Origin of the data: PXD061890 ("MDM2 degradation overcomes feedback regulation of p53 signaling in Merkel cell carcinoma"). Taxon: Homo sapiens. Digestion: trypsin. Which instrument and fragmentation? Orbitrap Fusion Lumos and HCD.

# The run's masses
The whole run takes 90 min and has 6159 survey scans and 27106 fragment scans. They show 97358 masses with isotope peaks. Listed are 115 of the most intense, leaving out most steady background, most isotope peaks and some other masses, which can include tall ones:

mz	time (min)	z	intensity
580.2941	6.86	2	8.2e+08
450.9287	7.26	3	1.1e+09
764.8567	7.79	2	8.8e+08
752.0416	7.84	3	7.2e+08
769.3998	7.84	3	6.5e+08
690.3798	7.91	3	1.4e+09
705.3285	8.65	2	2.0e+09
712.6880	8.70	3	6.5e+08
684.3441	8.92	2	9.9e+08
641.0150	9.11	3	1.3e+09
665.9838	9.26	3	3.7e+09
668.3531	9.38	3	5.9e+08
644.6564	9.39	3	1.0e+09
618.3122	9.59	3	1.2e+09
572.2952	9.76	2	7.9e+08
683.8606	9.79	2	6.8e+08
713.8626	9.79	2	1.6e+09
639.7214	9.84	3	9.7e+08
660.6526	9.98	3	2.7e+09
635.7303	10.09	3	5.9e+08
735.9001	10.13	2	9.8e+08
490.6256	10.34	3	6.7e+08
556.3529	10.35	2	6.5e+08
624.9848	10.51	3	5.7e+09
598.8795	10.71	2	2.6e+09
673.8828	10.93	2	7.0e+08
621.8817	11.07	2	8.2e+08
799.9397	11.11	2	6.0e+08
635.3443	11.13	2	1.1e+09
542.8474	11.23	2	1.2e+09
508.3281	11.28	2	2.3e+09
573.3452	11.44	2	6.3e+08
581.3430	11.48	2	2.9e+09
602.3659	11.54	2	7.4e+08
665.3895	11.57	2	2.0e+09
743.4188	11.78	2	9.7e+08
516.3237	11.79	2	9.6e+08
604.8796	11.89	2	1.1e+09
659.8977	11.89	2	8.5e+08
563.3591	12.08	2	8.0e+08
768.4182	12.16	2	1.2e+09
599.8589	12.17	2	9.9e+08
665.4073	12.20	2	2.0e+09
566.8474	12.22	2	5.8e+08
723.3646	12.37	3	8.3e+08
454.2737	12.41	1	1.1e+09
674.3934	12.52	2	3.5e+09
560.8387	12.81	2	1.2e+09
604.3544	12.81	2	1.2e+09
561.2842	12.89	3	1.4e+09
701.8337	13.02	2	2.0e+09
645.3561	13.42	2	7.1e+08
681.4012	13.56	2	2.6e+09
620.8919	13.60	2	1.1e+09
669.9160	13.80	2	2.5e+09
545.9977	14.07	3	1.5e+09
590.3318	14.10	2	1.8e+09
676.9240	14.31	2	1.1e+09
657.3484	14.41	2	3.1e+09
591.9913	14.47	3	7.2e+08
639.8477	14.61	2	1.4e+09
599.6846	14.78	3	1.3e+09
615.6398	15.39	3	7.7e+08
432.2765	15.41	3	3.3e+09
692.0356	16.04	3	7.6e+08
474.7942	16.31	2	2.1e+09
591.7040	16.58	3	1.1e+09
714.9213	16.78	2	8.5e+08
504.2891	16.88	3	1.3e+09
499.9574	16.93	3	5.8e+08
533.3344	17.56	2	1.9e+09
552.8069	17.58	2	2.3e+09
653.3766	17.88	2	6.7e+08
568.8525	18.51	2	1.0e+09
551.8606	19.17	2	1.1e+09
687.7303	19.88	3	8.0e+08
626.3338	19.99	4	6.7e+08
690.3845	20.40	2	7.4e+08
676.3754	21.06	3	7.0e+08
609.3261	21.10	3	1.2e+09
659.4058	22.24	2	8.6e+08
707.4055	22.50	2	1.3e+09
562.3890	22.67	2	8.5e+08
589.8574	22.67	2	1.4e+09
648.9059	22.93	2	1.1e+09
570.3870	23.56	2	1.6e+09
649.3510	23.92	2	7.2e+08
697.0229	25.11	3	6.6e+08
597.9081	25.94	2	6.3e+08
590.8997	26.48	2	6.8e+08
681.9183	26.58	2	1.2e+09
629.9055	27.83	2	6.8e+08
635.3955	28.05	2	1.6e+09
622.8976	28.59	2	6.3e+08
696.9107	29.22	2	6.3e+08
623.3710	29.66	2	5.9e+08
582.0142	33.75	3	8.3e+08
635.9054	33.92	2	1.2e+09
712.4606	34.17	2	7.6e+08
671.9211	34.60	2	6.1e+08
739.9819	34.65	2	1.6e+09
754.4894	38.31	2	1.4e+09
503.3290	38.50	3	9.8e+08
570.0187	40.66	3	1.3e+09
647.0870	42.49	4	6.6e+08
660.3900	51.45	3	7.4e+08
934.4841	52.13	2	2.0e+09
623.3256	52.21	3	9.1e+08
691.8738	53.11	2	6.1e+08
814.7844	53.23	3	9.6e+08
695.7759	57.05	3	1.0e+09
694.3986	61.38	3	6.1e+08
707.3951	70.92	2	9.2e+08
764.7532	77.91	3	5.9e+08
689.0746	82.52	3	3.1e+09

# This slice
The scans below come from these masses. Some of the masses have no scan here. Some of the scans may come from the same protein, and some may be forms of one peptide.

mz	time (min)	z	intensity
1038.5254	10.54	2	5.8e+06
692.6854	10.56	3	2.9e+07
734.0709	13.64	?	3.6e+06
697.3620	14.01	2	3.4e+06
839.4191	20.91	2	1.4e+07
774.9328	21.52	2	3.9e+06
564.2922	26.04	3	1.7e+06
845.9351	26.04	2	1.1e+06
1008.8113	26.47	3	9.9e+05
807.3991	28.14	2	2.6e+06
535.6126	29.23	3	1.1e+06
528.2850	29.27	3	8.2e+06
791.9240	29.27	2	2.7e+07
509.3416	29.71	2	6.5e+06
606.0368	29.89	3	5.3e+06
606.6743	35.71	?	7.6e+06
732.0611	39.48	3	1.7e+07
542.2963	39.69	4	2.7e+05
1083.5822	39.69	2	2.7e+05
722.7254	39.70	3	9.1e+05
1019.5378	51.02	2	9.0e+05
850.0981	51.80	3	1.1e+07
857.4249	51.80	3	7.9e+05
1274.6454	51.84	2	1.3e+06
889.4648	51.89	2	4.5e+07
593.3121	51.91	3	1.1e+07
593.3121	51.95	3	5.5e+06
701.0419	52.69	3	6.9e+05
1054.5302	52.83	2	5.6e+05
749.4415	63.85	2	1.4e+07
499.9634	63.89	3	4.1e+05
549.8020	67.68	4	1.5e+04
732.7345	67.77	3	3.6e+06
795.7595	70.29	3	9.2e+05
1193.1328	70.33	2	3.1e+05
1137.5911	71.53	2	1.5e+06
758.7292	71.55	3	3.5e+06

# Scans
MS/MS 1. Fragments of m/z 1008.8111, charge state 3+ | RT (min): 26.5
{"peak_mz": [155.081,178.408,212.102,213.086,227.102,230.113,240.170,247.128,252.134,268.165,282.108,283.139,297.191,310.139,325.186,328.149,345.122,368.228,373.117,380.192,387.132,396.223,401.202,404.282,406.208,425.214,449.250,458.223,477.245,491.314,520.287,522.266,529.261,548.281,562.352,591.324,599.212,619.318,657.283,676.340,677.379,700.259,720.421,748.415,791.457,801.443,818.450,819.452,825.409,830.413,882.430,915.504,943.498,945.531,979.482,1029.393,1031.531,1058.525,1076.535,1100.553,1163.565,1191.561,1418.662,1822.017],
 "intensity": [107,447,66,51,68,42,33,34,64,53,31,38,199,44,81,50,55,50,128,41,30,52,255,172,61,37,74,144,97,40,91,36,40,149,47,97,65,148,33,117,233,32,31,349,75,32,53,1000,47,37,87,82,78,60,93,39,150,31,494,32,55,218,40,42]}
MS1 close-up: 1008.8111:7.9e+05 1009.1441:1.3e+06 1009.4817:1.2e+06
Fragment annotation: 247.128 -> y2+ +ID | 401.202 -> y4+ +PG | 458.223 -> y5+ +G | 529.261 -> y6+ +A | 825.409 -> y10+ | 882.430 -> y11+ +G | 979.482 -> y12+ +P | 1076.535 -> y13+ +P | 404.282 -> b1+ +[+304.2071]-V | 491.314 -> b2+ +S | 562.352 -> b3+ +A | 677.379 -> b4+ +D | 748.415 -> b5+ +A | 819.452 -> b6+ +A | 1031.531 -> b8+ +PD | 1191.561 -> b9+ +C[+57.0215] | 1058.525 -> y13-H2O+ | 801.443 -> b6-H2O+ | 720.421 -> a5+ | 791.457 -> a6+ | 1163.565 -> a9+ | 155.081 -> PG internal | 212.102 -> GPG internal | 213.086 -> PD internal | 227.102 -> PE internal | 230.113 -> QT internal | 252.134 -> PPG internal | 268.165 -> PGI internal | 283.139 -> GPGA internal | 310.139 -> PET-H2O internal | 325.186 -> GPGI internal | 328.149 -> PET internal | 373.117 -> PDC[+57.0215] internal | 380.192 -> PGPGA internal | 387.132 -> C[+57.0215]PE internal | 406.208 -> PPGPG internal | 425.214 -> PGAAAG internal | 477.245 -> PPGPGA internal | 599.212 -> PDC[+57.0215]PE internal | 657.283 -> PETSNQ internal | 700.259 -> PDC[+57.0215]PET internal
Sequence: [+304.2071]-VSADAAPDC[+57.0215]PETSNQTPPGPGAAAGPGID
Assignment confidence: very strong
Other contenders: none
Protein: tRNA (guanine(26)-N(2))-dimethyltransferase (TRMT1, Q9NXH9)

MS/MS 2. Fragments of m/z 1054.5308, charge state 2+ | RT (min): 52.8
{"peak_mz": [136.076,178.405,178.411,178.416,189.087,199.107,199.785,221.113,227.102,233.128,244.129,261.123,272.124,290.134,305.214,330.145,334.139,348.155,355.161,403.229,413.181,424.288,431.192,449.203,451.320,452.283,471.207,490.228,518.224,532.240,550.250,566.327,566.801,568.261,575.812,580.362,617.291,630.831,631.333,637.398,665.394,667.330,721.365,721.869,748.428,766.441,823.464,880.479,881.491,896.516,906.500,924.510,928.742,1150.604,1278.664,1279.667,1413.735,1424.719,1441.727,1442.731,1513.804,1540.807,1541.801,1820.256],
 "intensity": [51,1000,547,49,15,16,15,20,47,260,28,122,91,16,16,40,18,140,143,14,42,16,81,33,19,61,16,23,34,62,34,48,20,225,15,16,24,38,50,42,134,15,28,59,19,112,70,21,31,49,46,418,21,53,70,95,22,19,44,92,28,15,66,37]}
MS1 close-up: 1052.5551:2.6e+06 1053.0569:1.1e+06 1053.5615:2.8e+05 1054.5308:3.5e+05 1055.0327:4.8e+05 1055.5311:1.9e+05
Fragment annotation: 221.113 -> y2+ +TT | 471.207 -> y4+ +YS | 568.261 -> y5+ +P | 667.330 -> y6+ +V | 452.283 -> b1+ +[+304.2071]-F | 566.327 -> b2+ +N | 665.394 -> b3+ +V | 766.441 -> b4+ +T | 823.464 -> b5+ +G | 924.510 -> b6+ +T | 1150.604 -> b8+ +PE | 1278.664 -> b9+ +Q | 1441.727 -> b10+ +Y | 1540.807 -> b11+ +V | 290.134 -> y3-H2O+ | 550.250 -> y5-H2O+ | 748.428 -> b4-H2O+ | 906.500 -> b6-H2O+ | 424.288 -> a1+ | 637.398 -> a3+ | 896.516 -> a6+ | 1413.735 -> a10+ | 330.145 -> PYS-H2O internal | 348.155 -> PYS internal | 355.161 -> PEQ internal | 449.203 -> PYST internal | 518.224 -> PEQY internal | 617.291 -> PEQYV internal | 136.076 -> imm Y | 305.214 -> whole tag | 1279.667 -> b9+ M+1
Sequence: [+304.2071]-FNVTGTPEQYVPYSTT
Assignment confidence: very strong
Other contenders: none
Protein: NADH dehydrogenase [ubiquinone] 1 alpha subcomplex subunit 12 (NDUFA12, Q9UI09)

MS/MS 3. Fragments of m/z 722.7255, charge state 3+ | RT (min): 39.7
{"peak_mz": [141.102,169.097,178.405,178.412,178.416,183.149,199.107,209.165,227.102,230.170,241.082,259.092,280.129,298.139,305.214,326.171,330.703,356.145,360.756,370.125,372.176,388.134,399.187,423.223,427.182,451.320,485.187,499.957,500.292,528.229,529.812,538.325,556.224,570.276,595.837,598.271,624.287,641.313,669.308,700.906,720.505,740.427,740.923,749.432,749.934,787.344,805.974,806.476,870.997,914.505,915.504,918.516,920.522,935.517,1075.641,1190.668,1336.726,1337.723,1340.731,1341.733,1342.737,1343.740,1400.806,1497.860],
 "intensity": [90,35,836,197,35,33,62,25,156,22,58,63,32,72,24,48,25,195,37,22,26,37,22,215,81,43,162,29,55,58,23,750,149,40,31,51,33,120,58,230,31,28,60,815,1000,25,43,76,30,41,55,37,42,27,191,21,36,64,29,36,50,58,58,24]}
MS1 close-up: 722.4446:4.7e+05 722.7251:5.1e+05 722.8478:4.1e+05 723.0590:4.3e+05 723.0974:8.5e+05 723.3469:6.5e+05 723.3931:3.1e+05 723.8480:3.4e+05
Fragment annotation: 451.320 -> y1+ +K[+304.2071] | 720.505 -> y3+ +IR | 360.756 -> y3++ | 1075.641 -> y6+ +PEE | 538.325 -> y6++ | 1190.668 -> y7+ +D | 595.837 -> y7++ | 1400.806 -> y9+ +PL | 700.906 -> y9++ | 1497.860 -> y10+ +P | 749.432 -> y10++ | 805.974 -> y11++ +L | 169.097 -> b2+ +AP | 298.139 -> b3+ +E | 427.182 -> b4+ +E | 556.224 -> b5+ +E | 669.308 -> b6+ +L | 529.812 -> y6-NH3++ | 740.427 -> y10-H2O++ | 740.923 -> y10-NH3++ | 280.129 -> b3-H2O+ | 141.102 -> a2+ | 399.187 -> a4+ | 528.229 -> a5+ | 641.313 -> a6+ | 199.107 -> PE-CO internal | 227.102 -> PE internal | 241.082 -> EE-H2O internal | 259.092 -> EE internal | 326.171 -> PLD internal | 356.145 -> PEE internal | 370.125 -> EEE-H2O internal | 372.176 -> EEL internal | 388.134 -> EEE internal | 423.223 -> PPLD internal | 485.187 -> PEEE internal | 598.271 -> PEEEL internal | 305.214 -> whole tag | 749.934 -> y10++ M+1 | 806.476 -> y11++ M+1
Sequence: APEEELPPLDPEEIRK[+304.2071]
Assignment confidence: very strong
Other contenders: none
Protein: Isoform 2 of Ribonucleoprotein PTB-binding 1 (RAVER1, Q8IY67-2) (or a close relative)

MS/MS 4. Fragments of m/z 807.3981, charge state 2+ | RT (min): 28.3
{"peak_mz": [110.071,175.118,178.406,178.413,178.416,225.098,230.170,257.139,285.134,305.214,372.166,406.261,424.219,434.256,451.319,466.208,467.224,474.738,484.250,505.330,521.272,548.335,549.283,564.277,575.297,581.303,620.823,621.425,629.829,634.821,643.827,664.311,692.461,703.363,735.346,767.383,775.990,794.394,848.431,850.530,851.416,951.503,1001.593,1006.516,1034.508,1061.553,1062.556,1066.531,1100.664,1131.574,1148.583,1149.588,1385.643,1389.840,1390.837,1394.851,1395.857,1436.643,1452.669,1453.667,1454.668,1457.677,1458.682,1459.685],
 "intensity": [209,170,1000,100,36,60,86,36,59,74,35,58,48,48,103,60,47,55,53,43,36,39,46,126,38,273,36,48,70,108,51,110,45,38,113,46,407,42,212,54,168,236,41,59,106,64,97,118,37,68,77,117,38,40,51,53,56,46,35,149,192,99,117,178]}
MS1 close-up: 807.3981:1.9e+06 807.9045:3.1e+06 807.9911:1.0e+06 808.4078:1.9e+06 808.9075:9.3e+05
Fragment annotation: 466.208 -> y3+ +HFY | 794.394 -> b7+ | 851.416 -> b8+ +G | 1061.553 -> b10+ +PL | 1148.583 -> b11+ +S | 110.071 -> imm H | 305.214 -> whole tag
Sequence: [+304.2071]-SSGGSGGGPLSHFY
Assignment confidence: moderate
Other contenders: none
Protein: Isoform 2 of Ribonucleoprotein PTB-binding 1 (RAVER1, Q8IY67-2), if the peptide is right

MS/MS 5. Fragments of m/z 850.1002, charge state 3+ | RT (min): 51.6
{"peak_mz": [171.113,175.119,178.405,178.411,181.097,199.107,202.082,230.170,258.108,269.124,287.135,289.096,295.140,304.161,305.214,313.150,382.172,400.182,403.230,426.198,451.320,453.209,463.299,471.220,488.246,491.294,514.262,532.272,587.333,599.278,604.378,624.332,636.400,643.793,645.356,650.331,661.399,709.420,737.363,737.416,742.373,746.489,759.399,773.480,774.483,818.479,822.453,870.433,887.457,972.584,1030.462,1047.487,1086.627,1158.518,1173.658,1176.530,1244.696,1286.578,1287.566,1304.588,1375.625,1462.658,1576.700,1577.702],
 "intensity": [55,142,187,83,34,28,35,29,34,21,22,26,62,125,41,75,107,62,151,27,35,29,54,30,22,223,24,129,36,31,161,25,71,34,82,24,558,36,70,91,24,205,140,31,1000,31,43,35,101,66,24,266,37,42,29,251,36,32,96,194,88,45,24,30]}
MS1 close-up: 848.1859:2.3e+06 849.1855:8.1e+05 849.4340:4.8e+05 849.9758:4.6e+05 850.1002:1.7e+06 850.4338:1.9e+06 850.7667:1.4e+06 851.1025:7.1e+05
Fragment annotation: 175.119 -> y1+ +R | 304.161 -> y2+ +E | 403.230 -> y3+ +V | 532.272 -> y4+ +E | 645.356 -> y5+ +L | 759.399 -> y6+ +N | 887.457 -> y7+ +Q | 1047.487 -> y8+ +C[+57.0215] | 1176.530 -> y9+ +E | 1304.588 -> y10+ +Q | 1375.625 -> y11+ +A | 1462.658 -> y12+ +S | 1576.700 -> y13+ +N | 491.294 -> b1+ +[+304.2071]-W | 604.378 -> b2+ +I | 661.399 -> b3+ +G | 774.483 -> b4+ +L | 972.584 -> b6+ +PT | 1086.627 -> b7+ +N | 1173.658 -> b8+ +S | 1244.696 -> b9+ +A | 287.135 -> y2-NH3+ | 514.262 -> y4-H2O+ | 742.373 -> y6-NH3+ | 870.433 -> y7-NH3+ | 1030.462 -> y8-NH3+ | 1158.518 -> y9-H2O+ | 1286.578 -> y10-H2O+ | 1287.566 -> y10-NH3+ | 643.793 -> y10-H2O++ | 463.299 -> a1+ | 746.489 -> a4+ | 171.113 -> IG internal | 181.097 -> PT-H2O internal | 199.107 -> PT internal | 202.082 -> NS internal | 258.108 -> QE internal | 289.096 -> C[+57.0215]Q internal | 295.140 -> PTN-H2O internal | 313.150 -> PTN internal | 400.182 -> PTNS internal | 471.220 -> PTNSA internal | 599.278 -> PTNSAQ internal | 305.214 -> whole tag | 1577.702 -> y13+ M+1
Sequence: [+304.2071]-WIGLPTNSAQEC[+57.0215]QNLEVER
Assignment confidence: very strong
Other contenders: none
Protein: Transcription factor Dp-1 (TFDP1, Q14186)

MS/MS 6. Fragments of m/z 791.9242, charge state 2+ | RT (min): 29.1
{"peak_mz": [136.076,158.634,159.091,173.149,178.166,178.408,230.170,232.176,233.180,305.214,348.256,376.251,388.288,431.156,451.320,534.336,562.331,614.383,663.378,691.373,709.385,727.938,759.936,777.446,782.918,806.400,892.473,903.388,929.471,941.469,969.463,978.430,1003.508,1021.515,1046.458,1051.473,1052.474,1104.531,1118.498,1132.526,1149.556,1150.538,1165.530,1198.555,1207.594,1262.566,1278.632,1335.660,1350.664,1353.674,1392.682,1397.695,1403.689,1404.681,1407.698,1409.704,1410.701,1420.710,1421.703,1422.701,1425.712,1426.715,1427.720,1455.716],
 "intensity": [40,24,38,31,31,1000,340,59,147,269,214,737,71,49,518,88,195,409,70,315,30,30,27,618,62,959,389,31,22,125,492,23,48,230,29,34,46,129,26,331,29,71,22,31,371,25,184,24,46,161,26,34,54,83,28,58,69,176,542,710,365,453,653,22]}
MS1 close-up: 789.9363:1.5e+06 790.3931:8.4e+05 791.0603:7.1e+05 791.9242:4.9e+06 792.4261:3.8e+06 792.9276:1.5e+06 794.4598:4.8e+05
Fragment annotation: 451.320 -> y1+ +K[+304.2071] | 614.383 -> y2+ +Y | 777.446 -> y3+ +Y | 892.473 -> y4+ +D | 1021.515 -> y5+ +E | 1207.594 -> y6+ +W | 376.251 -> b1+ +[+304.2071]-A | 562.331 -> b2+ +W | 691.373 -> b3+ +E | 806.400 -> b4+ +D | 969.463 -> b5+ +Y | 1132.526 -> b6+ +Y | 1003.508 -> y5-H2O+ | 348.256 -> a1+ | 534.336 -> a2+ | 663.378 -> a3+ | 941.469 -> a5+ | 1104.531 -> a6+ | 782.918 -> parent-H2O++ | 431.156 -> WED internal | 136.076 -> imm Y | 159.091 -> imm W | 305.214 -> whole tag
Sequence: [+304.2071]-AWEDYYK[+304.2071]
Assignment confidence: very strong
Other contenders: none
Protein: Far upstream element-binding protein 3 (FUBP3, Q96I24)

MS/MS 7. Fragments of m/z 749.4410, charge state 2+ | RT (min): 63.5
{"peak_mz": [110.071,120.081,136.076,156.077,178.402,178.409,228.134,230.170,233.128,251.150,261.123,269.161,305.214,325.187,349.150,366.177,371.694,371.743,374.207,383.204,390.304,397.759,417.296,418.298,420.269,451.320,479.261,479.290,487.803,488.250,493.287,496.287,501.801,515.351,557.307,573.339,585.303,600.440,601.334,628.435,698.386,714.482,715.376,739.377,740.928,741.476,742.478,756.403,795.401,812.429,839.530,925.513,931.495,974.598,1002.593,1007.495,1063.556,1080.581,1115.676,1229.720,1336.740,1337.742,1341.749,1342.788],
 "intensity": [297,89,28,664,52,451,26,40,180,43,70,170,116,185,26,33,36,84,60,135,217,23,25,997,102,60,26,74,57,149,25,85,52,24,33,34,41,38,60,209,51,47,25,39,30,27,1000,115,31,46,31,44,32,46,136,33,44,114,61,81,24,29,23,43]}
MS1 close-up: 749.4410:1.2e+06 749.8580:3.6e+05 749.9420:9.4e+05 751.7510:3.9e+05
Fragment annotation: 156.077 -> y1+ +H | 269.161 -> y2+ +L | 383.204 -> y3+ +N | 496.287 -> y4+ +L | 756.403 -> y6+ +PY | 1080.581 -> y9+ +PLN | 418.298 -> b1+ +[+304.2071]-I | 515.351 -> b2+ +P | 628.435 -> b3+ +L | 742.478 -> b4+ +N | 839.530 -> b5+ +P | 1002.593 -> b6+ +Y | 1115.676 -> b7+ +L | 1229.720 -> b8+ +N | 251.150 -> y2-H2O+ | 366.177 -> y3-NH3+ | 479.261 -> y4-NH3+ | 739.377 -> y6-NH3+ | 1063.556 -> y9-NH3+ | 390.304 -> a1+ | 600.440 -> a3+ | 714.482 -> a4+ | 974.598 -> a6+ | 740.928 -> parent-NH3++ | 228.134 -> LN internal | 233.128 -> PY-CO internal | 261.123 -> PY internal | 325.187 -> PLN internal | 374.207 -> PYL internal | 488.250 -> LNPY internal | 585.303 -> PLNPY internal | 601.334 -> PYLNL internal | 698.386 -> PLNPYL internal | 110.071 -> imm H | 136.076 -> imm Y | 305.214 -> whole tag
Sequence: [+304.2071]-IPLNPYLNLH
Assignment confidence: very strong
Other contenders: none
Protein: Isoform 2 of Ribonucleoprotein PTB-binding 1 (RAVER1, Q8IY67-2)

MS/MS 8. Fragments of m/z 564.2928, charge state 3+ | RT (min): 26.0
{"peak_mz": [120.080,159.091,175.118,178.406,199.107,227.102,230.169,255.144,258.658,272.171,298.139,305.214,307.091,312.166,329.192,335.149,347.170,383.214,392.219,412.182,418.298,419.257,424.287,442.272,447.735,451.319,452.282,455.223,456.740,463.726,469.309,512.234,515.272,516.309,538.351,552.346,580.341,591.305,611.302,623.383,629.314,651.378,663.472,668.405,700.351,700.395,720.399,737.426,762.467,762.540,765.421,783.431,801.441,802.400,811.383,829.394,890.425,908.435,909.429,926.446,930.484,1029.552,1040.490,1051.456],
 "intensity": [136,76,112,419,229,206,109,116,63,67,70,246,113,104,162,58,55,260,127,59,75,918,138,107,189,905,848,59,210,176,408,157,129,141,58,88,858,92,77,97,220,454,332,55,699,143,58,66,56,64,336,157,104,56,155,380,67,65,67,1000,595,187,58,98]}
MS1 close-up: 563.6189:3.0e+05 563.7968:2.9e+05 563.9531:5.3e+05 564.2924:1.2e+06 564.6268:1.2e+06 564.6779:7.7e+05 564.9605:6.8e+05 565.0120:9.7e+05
Fragment annotation: 175.118 -> y1+ +R | 272.171 -> y2+ +P | 329.192 -> y3+ +G | 515.272 -> y4+ +W | 629.314 -> y5+ +N | 700.351 -> y6+ +A | 829.394 -> y7+ +E | 926.446 -> y8+ +P | 463.726 -> y8++ | 1040.490 -> y9+ +N | 452.282 -> b1+ +[+304.2071]-F | 580.341 -> b2+ +Q | 651.378 -> b3+ +A | 765.421 -> b4+ +N | 255.144 -> y2-NH3+ | 312.166 -> y3-NH3+ | 811.383 -> y7-H2O+ | 908.435 -> y8-H2O+ | 512.234 -> y9-NH3++ | 424.287 -> a1+ | 552.346 -> a2+ | 623.383 -> a3+ | 737.426 -> a4+ | 199.107 -> PE-CO internal | 227.102 -> PE internal | 298.139 -> PEA internal | 412.182 -> ANPE internal | 120.080 -> imm F | 159.091 -> imm W | 305.214 -> whole tag
Sequence: [+304.2071]-FQANPEANWGPR
Assignment confidence: very strong
Other contenders: none
Protein: tRNA (guanine(26)-N(2))-dimethyltransferase (TRMT1, Q9NXH9)

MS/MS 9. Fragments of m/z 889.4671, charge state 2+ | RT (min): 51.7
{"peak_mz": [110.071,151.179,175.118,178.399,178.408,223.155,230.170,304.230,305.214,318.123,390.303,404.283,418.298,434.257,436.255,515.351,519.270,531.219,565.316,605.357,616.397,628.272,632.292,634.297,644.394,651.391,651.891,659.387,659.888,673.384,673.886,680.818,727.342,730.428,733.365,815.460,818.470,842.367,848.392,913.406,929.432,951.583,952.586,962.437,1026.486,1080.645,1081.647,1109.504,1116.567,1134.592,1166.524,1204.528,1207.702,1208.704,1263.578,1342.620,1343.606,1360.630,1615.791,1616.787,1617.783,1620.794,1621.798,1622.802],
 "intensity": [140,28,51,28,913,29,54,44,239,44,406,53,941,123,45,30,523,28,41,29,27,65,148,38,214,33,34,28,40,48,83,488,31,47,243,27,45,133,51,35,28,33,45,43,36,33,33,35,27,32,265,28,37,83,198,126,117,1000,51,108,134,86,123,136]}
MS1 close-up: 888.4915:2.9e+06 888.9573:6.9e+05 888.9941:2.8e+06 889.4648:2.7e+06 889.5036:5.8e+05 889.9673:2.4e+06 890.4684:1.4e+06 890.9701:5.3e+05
Fragment annotation: 175.118 -> y1+ +R | 519.270 -> y4+ +ALC[+57.0215] | 634.297 -> y5+ +D | 733.365 -> y6+ +V | 848.392 -> y7+ +D | 962.437 -> y8+ +N | 1109.504 -> y9+ +F | 1166.524 -> y10+ +G | 1263.578 -> y11+ +P | 632.292 -> y11++ | 1360.630 -> y12+ +P | 680.818 -> y12++ | 418.298 -> b1+ +[+304.2071]-L | 515.351 -> b2+ +P | 318.123 -> y2-NH3+ | 1342.620 -> y12-H2O+ | 1343.606 -> y12-NH3+ | 390.303 -> a1+ | 531.219 -> PGFND internal | 628.272 -> PPGFND internal | 305.214 -> whole tag
Sequence: [+304.2071]-LPPGFNDVDALC[+57.0215]R
Assignment confidence: very strong
Other contenders: none
Protein: Isoform 2 of Ribonucleoprotein PTB-binding 1 (RAVER1, Q8IY67-2) (or a close relative)

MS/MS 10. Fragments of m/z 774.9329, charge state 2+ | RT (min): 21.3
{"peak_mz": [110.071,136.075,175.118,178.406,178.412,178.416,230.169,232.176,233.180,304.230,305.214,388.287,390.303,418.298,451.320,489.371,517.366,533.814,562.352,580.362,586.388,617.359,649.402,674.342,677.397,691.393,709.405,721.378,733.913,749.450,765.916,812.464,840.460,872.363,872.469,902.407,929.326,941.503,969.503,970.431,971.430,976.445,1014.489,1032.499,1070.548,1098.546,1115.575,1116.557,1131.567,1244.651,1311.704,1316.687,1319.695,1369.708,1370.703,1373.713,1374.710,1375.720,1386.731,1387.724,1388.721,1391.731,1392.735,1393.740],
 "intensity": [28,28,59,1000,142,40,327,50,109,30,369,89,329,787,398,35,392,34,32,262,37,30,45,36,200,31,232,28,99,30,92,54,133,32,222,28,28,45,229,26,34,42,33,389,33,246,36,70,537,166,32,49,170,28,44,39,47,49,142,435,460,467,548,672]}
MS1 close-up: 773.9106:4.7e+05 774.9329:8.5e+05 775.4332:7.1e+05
Fragment annotation: 451.320 -> y1+ +K[+304.2071] | 580.362 -> y2+ +E | 709.405 -> y3+ +E | 872.469 -> y4+ +Y | 1032.499 -> y5+ +C[+57.0215] | 1131.567 -> y6+ +V | 418.298 -> b1+ +[+304.2071]-I | 517.366 -> b2+ +V | 677.397 -> b3+ +C[+57.0215] | 840.460 -> b4+ +Y | 969.503 -> b5+ +E | 1098.546 -> b6+ +E | 562.352 -> y2-H2O+ | 691.393 -> y3-H2O+ | 1014.489 -> y5-H2O+ | 390.303 -> a1+ | 489.371 -> a2+ | 649.402 -> a3+ | 812.464 -> a4+ | 941.503 -> a5+ | 1070.548 -> a6+ | 136.075 -> imm Y | 305.214 -> whole tag
Sequence: [+304.2071]-IVC[+57.0215]YEEK[+304.2071]
Assignment confidence: very strong
Other contenders: none
Protein: Translation initiation factor IF-2, mitochondrial (MTIF2, P46199)

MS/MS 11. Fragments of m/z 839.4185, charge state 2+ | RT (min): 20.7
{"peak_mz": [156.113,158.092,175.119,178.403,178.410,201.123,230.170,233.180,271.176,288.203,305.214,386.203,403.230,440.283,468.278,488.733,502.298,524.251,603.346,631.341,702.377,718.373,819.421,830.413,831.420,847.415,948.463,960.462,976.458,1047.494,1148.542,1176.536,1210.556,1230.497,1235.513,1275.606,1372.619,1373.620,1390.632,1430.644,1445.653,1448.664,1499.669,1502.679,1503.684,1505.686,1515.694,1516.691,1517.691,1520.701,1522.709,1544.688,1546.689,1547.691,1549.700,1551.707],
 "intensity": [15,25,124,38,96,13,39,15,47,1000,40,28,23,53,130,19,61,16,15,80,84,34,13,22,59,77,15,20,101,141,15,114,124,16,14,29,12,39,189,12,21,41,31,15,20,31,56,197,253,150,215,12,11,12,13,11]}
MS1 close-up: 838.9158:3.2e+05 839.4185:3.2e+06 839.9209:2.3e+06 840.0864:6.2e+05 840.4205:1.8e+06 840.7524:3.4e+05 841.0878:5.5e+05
Fragment annotation: 175.119 -> y1+ +R | 288.203 -> y2+ +L | 403.230 -> y3+ +D | 502.298 -> y4+ +V | 702.377 -> y6+ +AE | 831.420 -> y7+ +E | 960.462 -> y8+ +E | 524.251 -> y9++ +S | 1210.556 -> y10+ +Y | 468.278 -> b1+ +[+304.2071]-Y | 631.341 -> b2+ +Y | 718.373 -> b3+ +S | 847.415 -> b4+ +E | 976.458 -> b5+ +E | 1047.494 -> b6+ +A | 1176.536 -> b7+ +E | 1275.606 -> b8+ +V | 1390.632 -> b9+ +D | 158.092 -> y1-NH3+ | 271.176 -> y2-NH3+ | 386.203 -> y3-NH3+ | 1372.619 -> b9-H2O+ | 440.283 -> a1+ | 603.346 -> a2+ | 819.421 -> a4+ | 948.463 -> a5+ | 1148.542 -> a7+ | 830.413 -> parent-H2O++ | 305.214 -> whole tag
Sequence: [+304.2071]-YYSEEAEVDLR
Assignment confidence: very strong
Other contenders: none
Protein: THO complex subunit 5 (THOC5, Q13769)

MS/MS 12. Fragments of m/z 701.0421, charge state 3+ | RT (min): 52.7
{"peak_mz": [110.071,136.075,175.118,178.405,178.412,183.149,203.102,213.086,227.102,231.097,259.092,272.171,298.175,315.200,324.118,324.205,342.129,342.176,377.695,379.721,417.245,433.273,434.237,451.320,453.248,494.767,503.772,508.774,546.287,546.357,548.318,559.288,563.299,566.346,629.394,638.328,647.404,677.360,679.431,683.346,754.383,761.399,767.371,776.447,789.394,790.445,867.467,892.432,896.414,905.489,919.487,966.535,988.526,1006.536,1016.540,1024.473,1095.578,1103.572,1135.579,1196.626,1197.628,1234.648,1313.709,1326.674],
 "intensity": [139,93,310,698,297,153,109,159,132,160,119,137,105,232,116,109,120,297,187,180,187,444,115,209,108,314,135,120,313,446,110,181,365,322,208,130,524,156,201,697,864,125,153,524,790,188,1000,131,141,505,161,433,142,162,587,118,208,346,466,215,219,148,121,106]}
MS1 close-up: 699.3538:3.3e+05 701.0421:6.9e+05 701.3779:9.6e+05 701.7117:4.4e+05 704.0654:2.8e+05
Fragment annotation: 175.118 -> y1+ +R | 417.245 -> y3+ +IE | 546.287 -> y4+ +E | 683.346 -> y5+ +H | 342.176 -> y5++ | 754.383 -> y6+ +A | 377.695 -> y6++ | 867.467 -> y7+ +L | 434.237 -> y7++ | 966.535 -> y8+ +V | 1095.578 -> y9+ +E | 1196.626 -> y10+ +T | 433.273 -> b1+ +[+304.2071]-Q | 546.357 -> b2+ +L | 647.404 -> b3+ +T | 776.447 -> b4+ +E | 905.489 -> b5+ +E | 1006.536 -> b6+ +T | 1135.579 -> b7+ +E | 1234.648 -> b8+ +V | 629.394 -> b3-H2O+ | 988.526 -> b6-H2O+ | 203.102 -> TE-CO internal | 213.086 -> TE-H2O internal | 231.097 -> TE internal | 259.092 -> EE internal | 110.071 -> imm H | 1197.628 -> y10+ M+1
Sequence: [+304.2071]-QLTEETEVLAHEIER
Assignment confidence: very strong
Other contenders: none
Protein: E3 ubiquitin-protein ligase TRIM35 (TRIM35, Q9UPQ4)

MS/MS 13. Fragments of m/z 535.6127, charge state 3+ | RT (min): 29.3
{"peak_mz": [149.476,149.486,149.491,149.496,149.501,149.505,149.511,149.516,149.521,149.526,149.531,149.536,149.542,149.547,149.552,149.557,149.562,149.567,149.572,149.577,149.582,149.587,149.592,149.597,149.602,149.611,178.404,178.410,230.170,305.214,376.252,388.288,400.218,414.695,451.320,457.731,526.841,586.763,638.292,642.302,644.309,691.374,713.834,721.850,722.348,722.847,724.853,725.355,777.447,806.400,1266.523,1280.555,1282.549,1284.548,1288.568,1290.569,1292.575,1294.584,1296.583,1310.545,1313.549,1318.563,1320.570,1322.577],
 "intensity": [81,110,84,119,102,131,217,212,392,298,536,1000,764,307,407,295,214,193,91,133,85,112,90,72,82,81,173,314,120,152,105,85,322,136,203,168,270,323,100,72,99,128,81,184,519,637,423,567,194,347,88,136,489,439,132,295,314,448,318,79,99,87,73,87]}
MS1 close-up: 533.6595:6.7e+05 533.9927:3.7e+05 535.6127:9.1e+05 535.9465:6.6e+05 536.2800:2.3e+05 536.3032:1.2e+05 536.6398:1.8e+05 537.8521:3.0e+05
Fragment annotation: 451.320 -> y1+ +K[+304.2071] | 777.447 -> y3+ +YY | 457.731 -> y4++ +D[+21.9819] | 376.252 -> b1+ +[+304.2071]-A | 691.374 -> b3+ +WE | 305.214 -> whole tag
Sequence: [+304.2071]-AWEDYYK[+304.2071] with a sodium ion in place of a proton (+21.982 Da) (unlocalised)
Assignment confidence: very weak
Other contenders: none
Protein: Far upstream element-binding protein 3 (FUBP3, Q96I24), if the peptide is right

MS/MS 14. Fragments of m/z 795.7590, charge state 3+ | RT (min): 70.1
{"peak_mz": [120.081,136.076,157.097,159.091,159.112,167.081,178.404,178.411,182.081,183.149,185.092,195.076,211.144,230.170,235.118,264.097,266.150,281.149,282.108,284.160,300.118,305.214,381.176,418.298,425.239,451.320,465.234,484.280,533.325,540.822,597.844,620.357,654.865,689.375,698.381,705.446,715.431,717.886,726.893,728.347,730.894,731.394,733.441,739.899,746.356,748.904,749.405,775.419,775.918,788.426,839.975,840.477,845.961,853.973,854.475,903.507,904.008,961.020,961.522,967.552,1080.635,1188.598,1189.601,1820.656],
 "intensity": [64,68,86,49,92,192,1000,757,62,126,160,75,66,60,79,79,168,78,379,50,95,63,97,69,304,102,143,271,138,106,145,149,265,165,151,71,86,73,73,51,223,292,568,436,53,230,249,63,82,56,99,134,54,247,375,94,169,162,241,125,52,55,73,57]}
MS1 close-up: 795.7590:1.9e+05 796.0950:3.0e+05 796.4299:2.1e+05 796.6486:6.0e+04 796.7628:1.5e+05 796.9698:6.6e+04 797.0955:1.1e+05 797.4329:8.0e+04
Fragment annotation: 182.081 -> y1+ +Y | 281.149 -> y2+ +V | 465.234 -> y4+ +PS | 418.298 -> b1+ +[+304.2071]-I | 533.325 -> b2+ +D | 620.357 -> b3+ +S | 733.441 -> b4+ +I | 967.552 -> b6+ +PH | 484.280 -> b6++ | 1080.635 -> b7+ +L | 540.822 -> b7++ | 597.844 -> b8++ +N | 654.865 -> b9++ +N | 698.381 -> b10++ +S | 748.904 -> b11++ +T | 853.973 -> b13++ +PL | 903.507 -> b14++ +V | 961.020 -> b15++ +D | 715.431 -> b4-H2O+ | 689.375 -> b10-H2O++ | 739.899 -> b11-H2O++ | 788.426 -> b12-H2O++ | 705.446 -> a4+ | 266.150 -> PSV-H2O internal | 282.108 -> DPS-H2O internal | 284.160 -> PSV internal | 300.118 -> DPS internal | 425.239 -> PLVD internal | 136.076 -> imm Y | 305.214 -> whole tag | 749.405 -> b11++ M+1 | 854.475 -> b13++ M+1 | 904.008 -> b14++ M+1 | 961.522 -> b15++ M+1
Sequence: [+304.2071]-IDSIPHLNNSTPLVDPSVY
Assignment confidence: very strong
Other contenders: none
Protein: Far upstream element-binding protein 3 (FUBP3, Q96I24)

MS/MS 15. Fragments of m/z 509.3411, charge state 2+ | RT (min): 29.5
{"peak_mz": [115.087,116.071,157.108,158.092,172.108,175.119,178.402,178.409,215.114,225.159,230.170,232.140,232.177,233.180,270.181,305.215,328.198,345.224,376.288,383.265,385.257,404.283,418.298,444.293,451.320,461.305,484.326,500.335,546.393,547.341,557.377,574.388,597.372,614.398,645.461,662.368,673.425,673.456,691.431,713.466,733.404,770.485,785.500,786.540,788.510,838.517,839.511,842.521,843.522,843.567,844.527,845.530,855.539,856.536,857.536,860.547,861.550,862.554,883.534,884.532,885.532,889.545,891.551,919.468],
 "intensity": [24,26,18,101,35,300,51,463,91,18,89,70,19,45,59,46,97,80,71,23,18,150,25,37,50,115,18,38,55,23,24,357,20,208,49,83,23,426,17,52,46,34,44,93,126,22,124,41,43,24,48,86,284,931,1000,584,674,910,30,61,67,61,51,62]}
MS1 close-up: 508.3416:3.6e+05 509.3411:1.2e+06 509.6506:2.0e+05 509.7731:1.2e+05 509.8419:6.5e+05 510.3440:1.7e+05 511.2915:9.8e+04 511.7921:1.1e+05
Fragment annotation: 175.119 -> y1+ +R | 232.140 -> y2+ +G | 345.224 -> y3+ +I | 444.293 -> y4+ +V | 557.377 -> y5+ +L | 614.398 -> y6+ +G | 404.283 -> b1+ +[+304.2071]-V | 461.305 -> b2+ +G | 574.388 -> b3+ +L | 673.456 -> b4+ +V | 786.540 -> b5+ +I | 843.567 -> b6+ +G | 157.108 -> y1-H2O+ | 158.092 -> y1-NH3+ | 215.114 -> y2-NH3+ | 328.198 -> y3-NH3+ | 597.372 -> y6-NH3+ | 376.288 -> a1+ | 546.393 -> a3+ | 645.461 -> a4+ | 500.335 -> parent-H2O++ | 270.181 -> GLV internal | 383.265 -> GLVI internal | 305.215 -> whole tag
Sequence: [+304.2071]-VGLVIGR
Assignment confidence: weak
Other contenders: [+304.2071]-VGIVIGR (weak)
The sequence fits with Ile and with Leu.
Protein: Far upstream element-binding protein 3 (FUBP3, Q96I24) (or a close relative)

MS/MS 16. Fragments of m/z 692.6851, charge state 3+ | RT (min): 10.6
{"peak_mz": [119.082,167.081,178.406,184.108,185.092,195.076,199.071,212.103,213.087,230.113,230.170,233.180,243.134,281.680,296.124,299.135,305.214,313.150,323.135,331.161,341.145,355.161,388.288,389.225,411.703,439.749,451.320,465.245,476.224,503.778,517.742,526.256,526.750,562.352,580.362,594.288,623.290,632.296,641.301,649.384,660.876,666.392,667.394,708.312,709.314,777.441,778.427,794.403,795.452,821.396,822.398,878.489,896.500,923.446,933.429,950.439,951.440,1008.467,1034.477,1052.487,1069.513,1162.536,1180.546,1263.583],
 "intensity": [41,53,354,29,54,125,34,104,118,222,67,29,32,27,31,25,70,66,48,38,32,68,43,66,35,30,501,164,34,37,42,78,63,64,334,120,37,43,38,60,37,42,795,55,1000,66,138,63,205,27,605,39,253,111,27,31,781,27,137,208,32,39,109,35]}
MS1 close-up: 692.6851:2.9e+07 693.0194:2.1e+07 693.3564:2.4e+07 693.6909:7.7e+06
Fragment annotation: 451.320 -> y1+ +K[+304.2071] | 580.362 -> y2+ +E | 667.394 -> y3+ +S | 795.452 -> y4+ +Q | 896.500 -> y5+ +T | 465.245 -> b1+ +[+304.2071]-C[+57.0215] | 594.288 -> b2+ +E | 709.314 -> b3+ +D | 822.398 -> b4+ +L | 951.440 -> b5+ +E | 1052.487 -> b6+ +T | 1180.546 -> b7+ +Q | 562.352 -> y2-H2O+ | 281.680 -> y2-H2O++ | 649.384 -> y3-H2O+ | 777.441 -> y4-H2O+ | 778.427 -> y4-NH3+ | 389.225 -> y4-H2O++ | 878.489 -> y5-H2O+ | 439.749 -> y5-H2O++ | 503.778 -> y6-H2O++ | 933.429 -> b5-H2O+ | 1034.477 -> b6-H2O+ | 1162.536 -> b7-H2O+ | 1263.583 -> b8-H2O+ | 794.403 -> a4+ | 923.446 -> a5+ | 212.103 -> TQ-H2O internal | 230.113 -> TQ internal | 243.134 -> LE internal | 313.150 -> TQT-H2O internal | 331.161 -> TQT internal | 305.214 -> whole tag
Sequence: [+304.2071]-C[+57.0215]EDLETQTQSEK[+304.2071]
Assignment confidence: very strong
Other contenders: none
Protein: Podocalyxin (PODXL, O00592)

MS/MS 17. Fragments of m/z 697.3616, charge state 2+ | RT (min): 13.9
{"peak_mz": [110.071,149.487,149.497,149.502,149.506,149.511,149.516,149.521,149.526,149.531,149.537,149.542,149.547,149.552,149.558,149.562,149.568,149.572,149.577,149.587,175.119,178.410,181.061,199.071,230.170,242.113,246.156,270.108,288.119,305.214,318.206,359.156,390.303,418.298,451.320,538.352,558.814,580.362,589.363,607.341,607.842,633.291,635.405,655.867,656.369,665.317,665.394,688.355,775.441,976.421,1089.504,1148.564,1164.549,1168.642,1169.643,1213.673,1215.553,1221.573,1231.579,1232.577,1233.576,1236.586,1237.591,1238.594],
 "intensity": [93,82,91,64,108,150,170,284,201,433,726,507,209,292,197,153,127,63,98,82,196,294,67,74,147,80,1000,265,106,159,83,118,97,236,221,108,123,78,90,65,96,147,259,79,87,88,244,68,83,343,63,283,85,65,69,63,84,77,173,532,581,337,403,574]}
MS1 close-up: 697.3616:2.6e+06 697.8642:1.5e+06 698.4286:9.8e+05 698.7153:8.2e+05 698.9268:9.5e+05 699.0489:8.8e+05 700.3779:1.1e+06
Fragment annotation: 175.119 -> y1+ +R | 246.156 -> y2+ +A | 976.421 -> y10+ | 418.298 -> b1+ +[+304.2071]-I | 589.363 -> b4+ +GGG | 775.441 -> b5+ +W | 1148.564 -> b9+ | 390.303 -> a1+ | 688.355 -> parent-H2O++ | 305.214 -> whole tag
Sequence: [+304.2071]-IGGGWGNSDAR
Assignment confidence: very strong
Other contenders: none
Protein: Trinucleotide repeat-containing gene 6A protein (TNRC6A, Q8NDV7)

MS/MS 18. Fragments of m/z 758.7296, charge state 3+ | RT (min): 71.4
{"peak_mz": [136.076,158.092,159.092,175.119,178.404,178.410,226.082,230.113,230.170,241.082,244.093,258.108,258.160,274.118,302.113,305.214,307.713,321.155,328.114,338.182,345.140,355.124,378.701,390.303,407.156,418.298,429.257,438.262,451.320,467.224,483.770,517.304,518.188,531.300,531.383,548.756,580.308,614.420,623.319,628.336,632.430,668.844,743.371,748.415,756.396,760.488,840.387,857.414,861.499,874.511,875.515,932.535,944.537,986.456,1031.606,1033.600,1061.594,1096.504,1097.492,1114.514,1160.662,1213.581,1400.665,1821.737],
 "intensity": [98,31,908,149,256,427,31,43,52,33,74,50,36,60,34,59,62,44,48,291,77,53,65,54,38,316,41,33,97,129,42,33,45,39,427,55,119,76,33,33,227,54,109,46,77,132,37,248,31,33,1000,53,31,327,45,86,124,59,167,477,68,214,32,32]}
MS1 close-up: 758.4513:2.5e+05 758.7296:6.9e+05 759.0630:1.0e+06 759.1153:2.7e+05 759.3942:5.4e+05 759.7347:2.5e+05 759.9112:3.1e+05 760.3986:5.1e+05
Fragment annotation: 175.119 -> y1+ +R | 338.182 -> y2+ +Y | 467.224 -> y3+ +E | 580.308 -> y4+ +L | 743.371 -> y5+ +Y | 857.414 -> y6+ +N | 986.456 -> y7+ +E | 1114.514 -> y8+ +Q | 1213.581 -> y9+ +V | 418.298 -> b1+ +[+304.2071]-L | 531.383 -> b2+ +L | 632.430 -> b3+ +T | 760.488 -> b4+ +Q | 875.515 -> b5+ +D | 1061.594 -> b6+ +W | 1160.662 -> b7+ +V | 158.092 -> y1-NH3+ | 321.155 -> y2-NH3+ | 840.387 -> y6-NH3+ | 1096.504 -> y8-H2O+ | 1097.492 -> y8-NH3+ | 548.756 -> y8-H2O++ | 614.420 -> b3-H2O+ | 390.303 -> a1+ | 1033.600 -> a6+ | 230.113 -> TQ internal | 244.093 -> QD internal | 258.108 -> QE internal | 274.118 -> DW-CO internal | 302.113 -> DW internal | 345.140 -> TQD internal | 407.156 -> ENY internal | 136.076 -> imm Y | 159.092 -> imm W | 305.214 -> whole tag
Sequence: [+304.2071]-LLTQDWVQENYLEYR
Assignment confidence: very strong
Other contenders: none
Protein: Melanoma-associated antigen 9 (MAGEA9, P43362) (or a close relative)

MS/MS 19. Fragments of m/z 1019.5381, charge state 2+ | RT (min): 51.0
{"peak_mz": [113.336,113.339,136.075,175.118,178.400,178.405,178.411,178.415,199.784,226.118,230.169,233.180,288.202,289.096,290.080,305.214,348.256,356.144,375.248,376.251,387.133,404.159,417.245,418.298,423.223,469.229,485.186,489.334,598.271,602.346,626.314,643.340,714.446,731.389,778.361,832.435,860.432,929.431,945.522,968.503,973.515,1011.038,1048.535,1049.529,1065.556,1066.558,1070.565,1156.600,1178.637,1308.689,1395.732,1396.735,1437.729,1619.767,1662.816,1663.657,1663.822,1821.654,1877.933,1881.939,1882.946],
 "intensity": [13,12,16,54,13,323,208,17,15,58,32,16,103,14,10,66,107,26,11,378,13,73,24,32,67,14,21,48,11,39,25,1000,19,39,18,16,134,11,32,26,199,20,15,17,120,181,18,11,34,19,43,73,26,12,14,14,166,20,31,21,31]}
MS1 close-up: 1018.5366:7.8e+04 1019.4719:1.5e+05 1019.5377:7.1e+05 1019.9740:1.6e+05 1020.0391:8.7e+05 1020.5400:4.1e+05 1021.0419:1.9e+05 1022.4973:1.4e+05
Fragment annotation: 175.118 -> y1+ +R | 288.202 -> y2+ +I | 417.245 -> y3+ +E | 643.340 -> y5+ +PE | 968.503 -> y8+ +PLD | 1065.556 -> y9+ +P | 1178.637 -> y10+ +L | 1662.816 -> y14+ | 376.251 -> b1+ +[+304.2071]-A | 602.346 -> b3+ +PE | 731.389 -> b4+ +E | 860.432 -> b5+ +E | 973.515 -> b6+ +L | 1070.565 -> b7+ +P | 1395.732 -> b10+ +PLD | 626.314 -> y5-NH3+ | 1048.535 -> y9-NH3+ | 348.256 -> a1+ | 832.435 -> a5+ | 945.522 -> a6+ | 356.144 -> PEE internal | 423.223 -> PPLD internal | 469.229 -> EELP internal | 485.186 -> PEEE internal | 598.271 -> PEEEL internal | 305.214 -> whole tag | 1396.735 -> b10+ M+1
Sequence: [+304.2071]-APEEELPPLDPEEIR
Assignment confidence: very strong
Other contenders: none
Protein: Isoform 2 of Ribonucleoprotein PTB-binding 1 (RAVER1, Q8IY67-2) (or a close relative)

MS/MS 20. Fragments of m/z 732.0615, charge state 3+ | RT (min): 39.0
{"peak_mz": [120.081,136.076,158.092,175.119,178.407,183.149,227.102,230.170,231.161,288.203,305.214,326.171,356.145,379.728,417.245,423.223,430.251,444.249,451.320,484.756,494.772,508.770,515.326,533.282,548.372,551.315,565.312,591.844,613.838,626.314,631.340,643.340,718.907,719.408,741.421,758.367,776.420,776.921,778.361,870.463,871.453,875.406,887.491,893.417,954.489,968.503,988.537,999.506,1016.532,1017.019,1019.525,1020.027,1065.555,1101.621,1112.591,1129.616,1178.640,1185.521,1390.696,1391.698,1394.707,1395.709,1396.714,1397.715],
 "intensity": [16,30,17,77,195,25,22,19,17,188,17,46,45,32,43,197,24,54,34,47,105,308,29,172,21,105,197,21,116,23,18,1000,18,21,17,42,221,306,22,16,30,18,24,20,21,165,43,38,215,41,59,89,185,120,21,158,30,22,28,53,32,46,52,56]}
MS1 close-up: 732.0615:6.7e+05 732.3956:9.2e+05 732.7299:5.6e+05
Compared with scan 19, the neutral mass is about 156.10 Da heavier. The peaks in common include scan 19's y1+, y2+, y3+, y5+, y8+, y9+ and y10+. Shifted by that mass: scan 19's b4+ to 887.491 (b5+ here), b5+ to 1016.532 (b6+ here), b6+ to 1129.616 (b7+ here).
Fragment annotation: 175.119 -> y1+ +R | 288.203 -> y2+ +I | 417.245 -> y3+ +E | 643.340 -> y5+ +PE | 758.367 -> y6+ +D | 871.453 -> y7+ +L | 968.503 -> y8+ +P | 484.756 -> y8++ | 1065.555 -> y9+ +P | 533.282 -> y9++ | 1178.640 -> y10+ +L | 231.161 -> b1++ +[+304.2071]-R | 379.728 -> b4++ +APE | 887.491 -> b5+ +E | 444.249 -> b5++ | 1016.532 -> b6+ +E | 508.770 -> b6++ | 1129.616 -> b7+ +L | 565.312 -> b7++ | 613.838 -> b8++ +P | 718.907 -> b10++ +PL | 776.420 -> b11++ +D | 158.092 -> y1-NH3+ | 626.314 -> y5-NH3+ | 515.326 -> b2-NH3+ | 741.421 -> b4-NH3+ | 870.463 -> b5-NH3+ | 999.506 -> b6-NH3+ | 1112.591 -> b7-NH3+ | 988.537 -> a6+ | 1101.621 -> a7+ | 227.102 -> PE internal | 326.171 -> PLD internal | 356.145 -> PEE internal | 423.223 -> PPLD internal | 305.214 -> whole tag | 719.408 -> b10++ M+1 | 776.921 -> b11++ M+1
Sequence: [+304.2071]-RAPEEELPPLDPEEIR
Assignment confidence: very strong
Other contenders: none
Protein: Isoform 2 of Ribonucleoprotein PTB-binding 1 (RAVER1, Q8IY67-2) (or a close relative)

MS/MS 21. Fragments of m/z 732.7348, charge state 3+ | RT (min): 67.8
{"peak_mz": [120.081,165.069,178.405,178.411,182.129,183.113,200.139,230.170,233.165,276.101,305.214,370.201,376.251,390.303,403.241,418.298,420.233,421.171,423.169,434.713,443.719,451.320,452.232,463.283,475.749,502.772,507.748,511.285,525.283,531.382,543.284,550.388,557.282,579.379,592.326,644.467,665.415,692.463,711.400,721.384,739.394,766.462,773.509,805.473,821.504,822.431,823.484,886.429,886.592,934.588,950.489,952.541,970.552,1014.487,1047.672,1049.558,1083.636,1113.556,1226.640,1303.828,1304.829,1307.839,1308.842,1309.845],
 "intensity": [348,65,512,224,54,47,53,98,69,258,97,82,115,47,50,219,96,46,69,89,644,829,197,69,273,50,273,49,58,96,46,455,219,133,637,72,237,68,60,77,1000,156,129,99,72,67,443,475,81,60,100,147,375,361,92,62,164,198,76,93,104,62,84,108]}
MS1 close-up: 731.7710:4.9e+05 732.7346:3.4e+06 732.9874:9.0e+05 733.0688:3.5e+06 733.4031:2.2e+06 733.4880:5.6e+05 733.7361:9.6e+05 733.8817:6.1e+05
Fragment annotation: 451.320 -> y1+ +K[+304.2071] | 550.388 -> y2+ +V | 665.415 -> y3+ +D | 766.462 -> y4+ +T | 823.484 -> y5+ +G | 970.552 -> y6+ +F | 1083.636 -> y7+ +I | 376.251 -> b1+ +[+304.2071]-A | 463.283 -> b2+ +S | 592.326 -> b3+ +E | 739.394 -> b4+ +F | 886.429 -> b5+ +M[+15.9949] | 1014.487 -> b6+ +Q | 1113.556 -> b7+ +V | 1226.640 -> b8+ +I | 805.473 -> y5-H2O+ | 403.241 -> y5-H2O++ | 952.541 -> y6-H2O+ | 721.384 -> b4-H2O+ | 822.431 -> b5-CH4SO+ | 950.489 -> b6-CH4SO+ | 1049.558 -> b7-CH4SO+ | 711.400 -> a4+ | 276.101 -> M[+15.9949]Q internal | 421.171 -> FGTD internal | 423.169 -> FM[+15.9949]Q internal | 120.081 -> imm F | 305.214 -> whole tag
Sequence: [+304.2071]-ASEFM[+15.9949]QVIFGTDVK[+304.2071]
Assignment confidence: very strong
Other contenders: none
Protein: Melanoma-associated antigen 9 (MAGEA9, P43362)

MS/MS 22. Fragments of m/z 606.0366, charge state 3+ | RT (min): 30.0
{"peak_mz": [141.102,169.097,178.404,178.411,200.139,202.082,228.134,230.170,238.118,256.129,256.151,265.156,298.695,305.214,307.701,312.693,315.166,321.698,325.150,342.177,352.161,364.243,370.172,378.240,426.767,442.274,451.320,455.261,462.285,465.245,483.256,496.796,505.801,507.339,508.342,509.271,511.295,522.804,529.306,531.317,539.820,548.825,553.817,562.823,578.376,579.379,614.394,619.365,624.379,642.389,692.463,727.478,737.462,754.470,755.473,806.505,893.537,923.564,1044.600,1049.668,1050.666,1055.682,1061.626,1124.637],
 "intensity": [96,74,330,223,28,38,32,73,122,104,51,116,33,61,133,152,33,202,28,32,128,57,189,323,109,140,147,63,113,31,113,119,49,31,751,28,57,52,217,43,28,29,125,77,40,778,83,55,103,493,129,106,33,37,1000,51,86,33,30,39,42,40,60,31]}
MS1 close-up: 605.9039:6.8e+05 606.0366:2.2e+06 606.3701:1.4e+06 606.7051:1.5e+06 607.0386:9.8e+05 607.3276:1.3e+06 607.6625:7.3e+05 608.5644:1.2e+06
Fragment annotation: 451.320 -> y1+ +K[+304.2071] | 508.342 -> y2+ +G | 579.379 -> y3+ +A | 692.463 -> y4+ +L | 806.505 -> y5+ +N | 893.537 -> y6+ +S | 1061.626 -> y8+ +PA | 531.317 -> y8++ | 442.274 -> b1+ +[+304.2071]-H | 529.306 -> b2+ +S | 265.156 -> b2++ | 642.389 -> b3+ +L | 321.698 -> b3++ | 755.473 -> b4+ +L | 378.240 -> b4++ | 426.767 -> b5++ +P | 923.564 -> b6+ +A | 462.285 -> b6++ | 505.801 -> b7++ +S | 1124.637 -> b8+ +N | 562.823 -> b8++ | 619.365 -> b9++ +L | 1044.600 -> y8-NH3+ | 522.804 -> y8-NH3++ | 511.295 -> b2-H2O+ | 256.151 -> b2-H2O++ | 624.379 -> b3-H2O+ | 312.693 -> b3-H2O++ | 737.462 -> b4-H2O+ | 496.796 -> b7-H2O++ | 553.817 -> b8-H2O++ | 614.394 -> a3+ | 727.478 -> a4+ | 141.102 -> PA-CO internal | 169.097 -> PA internal | 200.139 -> NL-CO internal | 202.082 -> SN internal | 228.134 -> NL internal | 238.118 -> PAS-H2O internal | 256.129 -> PAS internal | 315.166 -> SNL internal | 370.172 -> PASN internal | 483.256 -> PASNL internal | 305.214 -> whole tag
Sequence: [+304.2071]-HSLLPASNLAGK[+304.2071]
Assignment confidence: very strong
Other contenders: none
Protein: Isoform 2 of Ribonucleoprotein PTB-binding 1 (RAVER1, Q8IY67-2)

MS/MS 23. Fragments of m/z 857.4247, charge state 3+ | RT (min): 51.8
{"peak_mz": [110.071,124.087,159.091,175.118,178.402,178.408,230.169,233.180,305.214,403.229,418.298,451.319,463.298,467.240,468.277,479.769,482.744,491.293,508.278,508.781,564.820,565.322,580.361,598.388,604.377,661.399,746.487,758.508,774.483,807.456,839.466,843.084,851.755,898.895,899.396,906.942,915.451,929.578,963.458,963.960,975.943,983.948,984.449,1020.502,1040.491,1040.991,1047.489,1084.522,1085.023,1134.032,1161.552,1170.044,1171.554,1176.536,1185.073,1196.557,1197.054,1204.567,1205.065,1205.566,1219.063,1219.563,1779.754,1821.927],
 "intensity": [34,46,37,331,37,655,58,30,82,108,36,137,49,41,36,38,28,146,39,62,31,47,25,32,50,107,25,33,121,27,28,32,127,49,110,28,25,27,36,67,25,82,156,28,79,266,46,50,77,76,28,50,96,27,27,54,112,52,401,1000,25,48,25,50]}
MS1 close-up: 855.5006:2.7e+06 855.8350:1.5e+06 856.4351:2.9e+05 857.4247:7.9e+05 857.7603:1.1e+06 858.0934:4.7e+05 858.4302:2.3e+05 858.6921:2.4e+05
Fragment annotation: 175.118 -> y1+ +R | 403.229 -> y3+ +VE | 1047.489 -> y8+ | 898.895 -> y15++ | 983.948 -> y17++ +GL | 1040.491 -> y18++ +I | 491.293 -> b1+ +[+304.2071]-W | 604.377 -> b2+ +I | 661.399 -> b3+ +G | 774.483 -> b4+ +L | 1779.754 -> y15-NH3+ | 463.298 -> a1+ | 746.487 -> a4+ | 851.755 -> parent-NH3+++ | 159.091 -> imm W | 305.214 -> whole tag | 984.449 -> y17++ M+1
Sequence: [+304.2071]-WIGLPTNSAQEC[+57.0215]QNLEVER and a sodium ion in place of a proton (+21.982 Da), position not fixed by the fragments
Assignment confidence: weak
Other contenders: none
Protein: Transcription factor Dp-1 (TFDP1, Q14186), if the peptide is right

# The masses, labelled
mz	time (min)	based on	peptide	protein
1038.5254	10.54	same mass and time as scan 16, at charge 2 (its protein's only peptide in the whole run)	[+304.2071]-C[+57.0215]EDLETQTQSEK[+304.2071]	PODXL (rests on one peptide)
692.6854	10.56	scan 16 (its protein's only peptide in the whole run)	[+304.2071]-C[+57.0215]EDLETQTQSEK[+304.2071]	PODXL (rests on one peptide)
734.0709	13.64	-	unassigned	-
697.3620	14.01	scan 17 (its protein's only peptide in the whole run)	[+304.2071]-IGGGWGNSDAR	TNRC6A (rests on one peptide)
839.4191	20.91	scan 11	[+304.2071]-YYSEEAEVDLR	THOC5
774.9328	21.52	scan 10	[+304.2071]-IVC[+57.0215]YEEK[+304.2071]	MTIF2
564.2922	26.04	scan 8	[+304.2071]-FQANPEANWGPR	TRMT1
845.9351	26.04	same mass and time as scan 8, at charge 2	[+304.2071]-FQANPEANWGPR	TRMT1
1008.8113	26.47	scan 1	[+304.2071]-VSADAAPDC[+57.0215]PETSNQTPPGPGAAAGPGID	TRMT1
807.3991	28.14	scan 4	[+304.2071]-SSGGSGGGPLSHFY (uncertain)	RAVER1, if the peptide is right
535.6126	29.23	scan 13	[+304.2071]-AWEDYYK[+304.2071] and a sodium ion in place of a proton (+21.982 Da), position not fixed by the fragments (only a guess)	FUBP3, if the peptide is right
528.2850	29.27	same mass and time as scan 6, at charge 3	[+304.2071]-AWEDYYK[+304.2071]	FUBP3
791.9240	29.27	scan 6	[+304.2071]-AWEDYYK[+304.2071]	FUBP3
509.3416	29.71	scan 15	[+304.2071]-VGLVIGR (I or L uncertain)	FUBP3 (or a close relative)
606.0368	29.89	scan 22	[+304.2071]-HSLLPASNLAGK[+304.2071]	RAVER1
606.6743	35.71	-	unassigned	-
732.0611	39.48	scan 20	[+304.2071]-RAPEEELPPLDPEEIR	RAVER1 (or a close relative)
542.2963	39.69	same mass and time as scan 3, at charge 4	APEEELPPLDPEEIRK[+304.2071]	RAVER1 (or a close relative)
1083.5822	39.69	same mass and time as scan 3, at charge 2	APEEELPPLDPEEIRK[+304.2071]	RAVER1 (or a close relative)
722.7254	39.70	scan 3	APEEELPPLDPEEIRK[+304.2071]	RAVER1 (or a close relative)
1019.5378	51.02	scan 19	[+304.2071]-APEEELPPLDPEEIR	RAVER1 (or a close relative)
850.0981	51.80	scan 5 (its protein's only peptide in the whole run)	[+304.2071]-WIGLPTNSAQEC[+57.0215]QNLEVER	TFDP1 (rests on one peptide)
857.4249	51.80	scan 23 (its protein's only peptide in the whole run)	[+304.2071]-WIGLPTNSAQEC[+57.0215]QNLEVER plus a sodium ion in place of a proton (+21.982 Da), site not determined (only a guess)	TFDP1, if the peptide is right (rests on one peptide)
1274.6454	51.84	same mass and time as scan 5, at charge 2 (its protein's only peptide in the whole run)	[+304.2071]-WIGLPTNSAQEC[+57.0215]QNLEVER	TFDP1 (rests on one peptide)
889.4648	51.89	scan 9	[+304.2071]-LPPGFNDVDALC[+57.0215]R	RAVER1 (or a close relative)
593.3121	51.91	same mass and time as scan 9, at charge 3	[+304.2071]-LPPGFNDVDALC[+57.0215]R	RAVER1 (or a close relative)
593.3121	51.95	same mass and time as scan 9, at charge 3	[+304.2071]-LPPGFNDVDALC[+57.0215]R	RAVER1 (or a close relative)
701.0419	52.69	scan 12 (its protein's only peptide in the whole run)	[+304.2071]-QLTEETEVLAHEIER	TRIM35 (rests on one peptide)
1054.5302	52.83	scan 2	[+304.2071]-FNVTGTPEQYVPYSTT	NDUFA12
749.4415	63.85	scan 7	[+304.2071]-IPLNPYLNLH	RAVER1
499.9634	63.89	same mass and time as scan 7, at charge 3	[+304.2071]-IPLNPYLNLH	RAVER1
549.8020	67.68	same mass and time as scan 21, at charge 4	[+304.2071]-ASEFM[+15.9949]QVIFGTDVK[+304.2071]	MAGEA9
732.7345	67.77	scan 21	[+304.2071]-ASEFM[+15.9949]QVIFGTDVK[+304.2071]	MAGEA9
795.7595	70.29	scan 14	[+304.2071]-IDSIPHLNNSTPLVDPSVY	FUBP3
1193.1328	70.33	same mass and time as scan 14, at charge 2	[+304.2071]-IDSIPHLNNSTPLVDPSVY	FUBP3
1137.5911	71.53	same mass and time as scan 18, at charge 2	[+304.2071]-LLTQDWVQENYLEYR	MAGEA9 (or a close relative)
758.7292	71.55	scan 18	[+304.2071]-LLTQDWVQENYLEYR	MAGEA9 (or a close relative)

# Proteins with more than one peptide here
- Scans 1 and 8: 2 peptides of tRNA (guanine(26)-N(2))-dimethyltransferase (TRMT1, Q9NXH9). These scans cover residues 551-562 and 631-659 of its 659 residues.
- Scans 3, 7, 9, 19, 20 and 22: 6 peptides of Isoform 2 of Ribonucleoprotein PTB-binding 1 (RAVER1, Q8IY67-2). These scans cover residues 30-46, 228-240 and 504-524 of its 739 residues. 4 of the peptides could also come from a close relative. Scan 4 may belong here too.
- Scans 6, 14 and 15: 3 peptides of Far upstream element-binding protein 3 (FUBP3, Q96I24). These scans cover residues 33-51, 174-180 and 519-525 of its 572 residues. 1 of the peptides could also come from a close relative. Scan 13 may belong here too.
- Scans 18 and 21: 2 peptides of Melanoma-associated antigen 9 (MAGEA9, P43362). These scans cover residues 153-166 and 244-258 of its 315 residues. 1 of the peptides could also come from a close relative.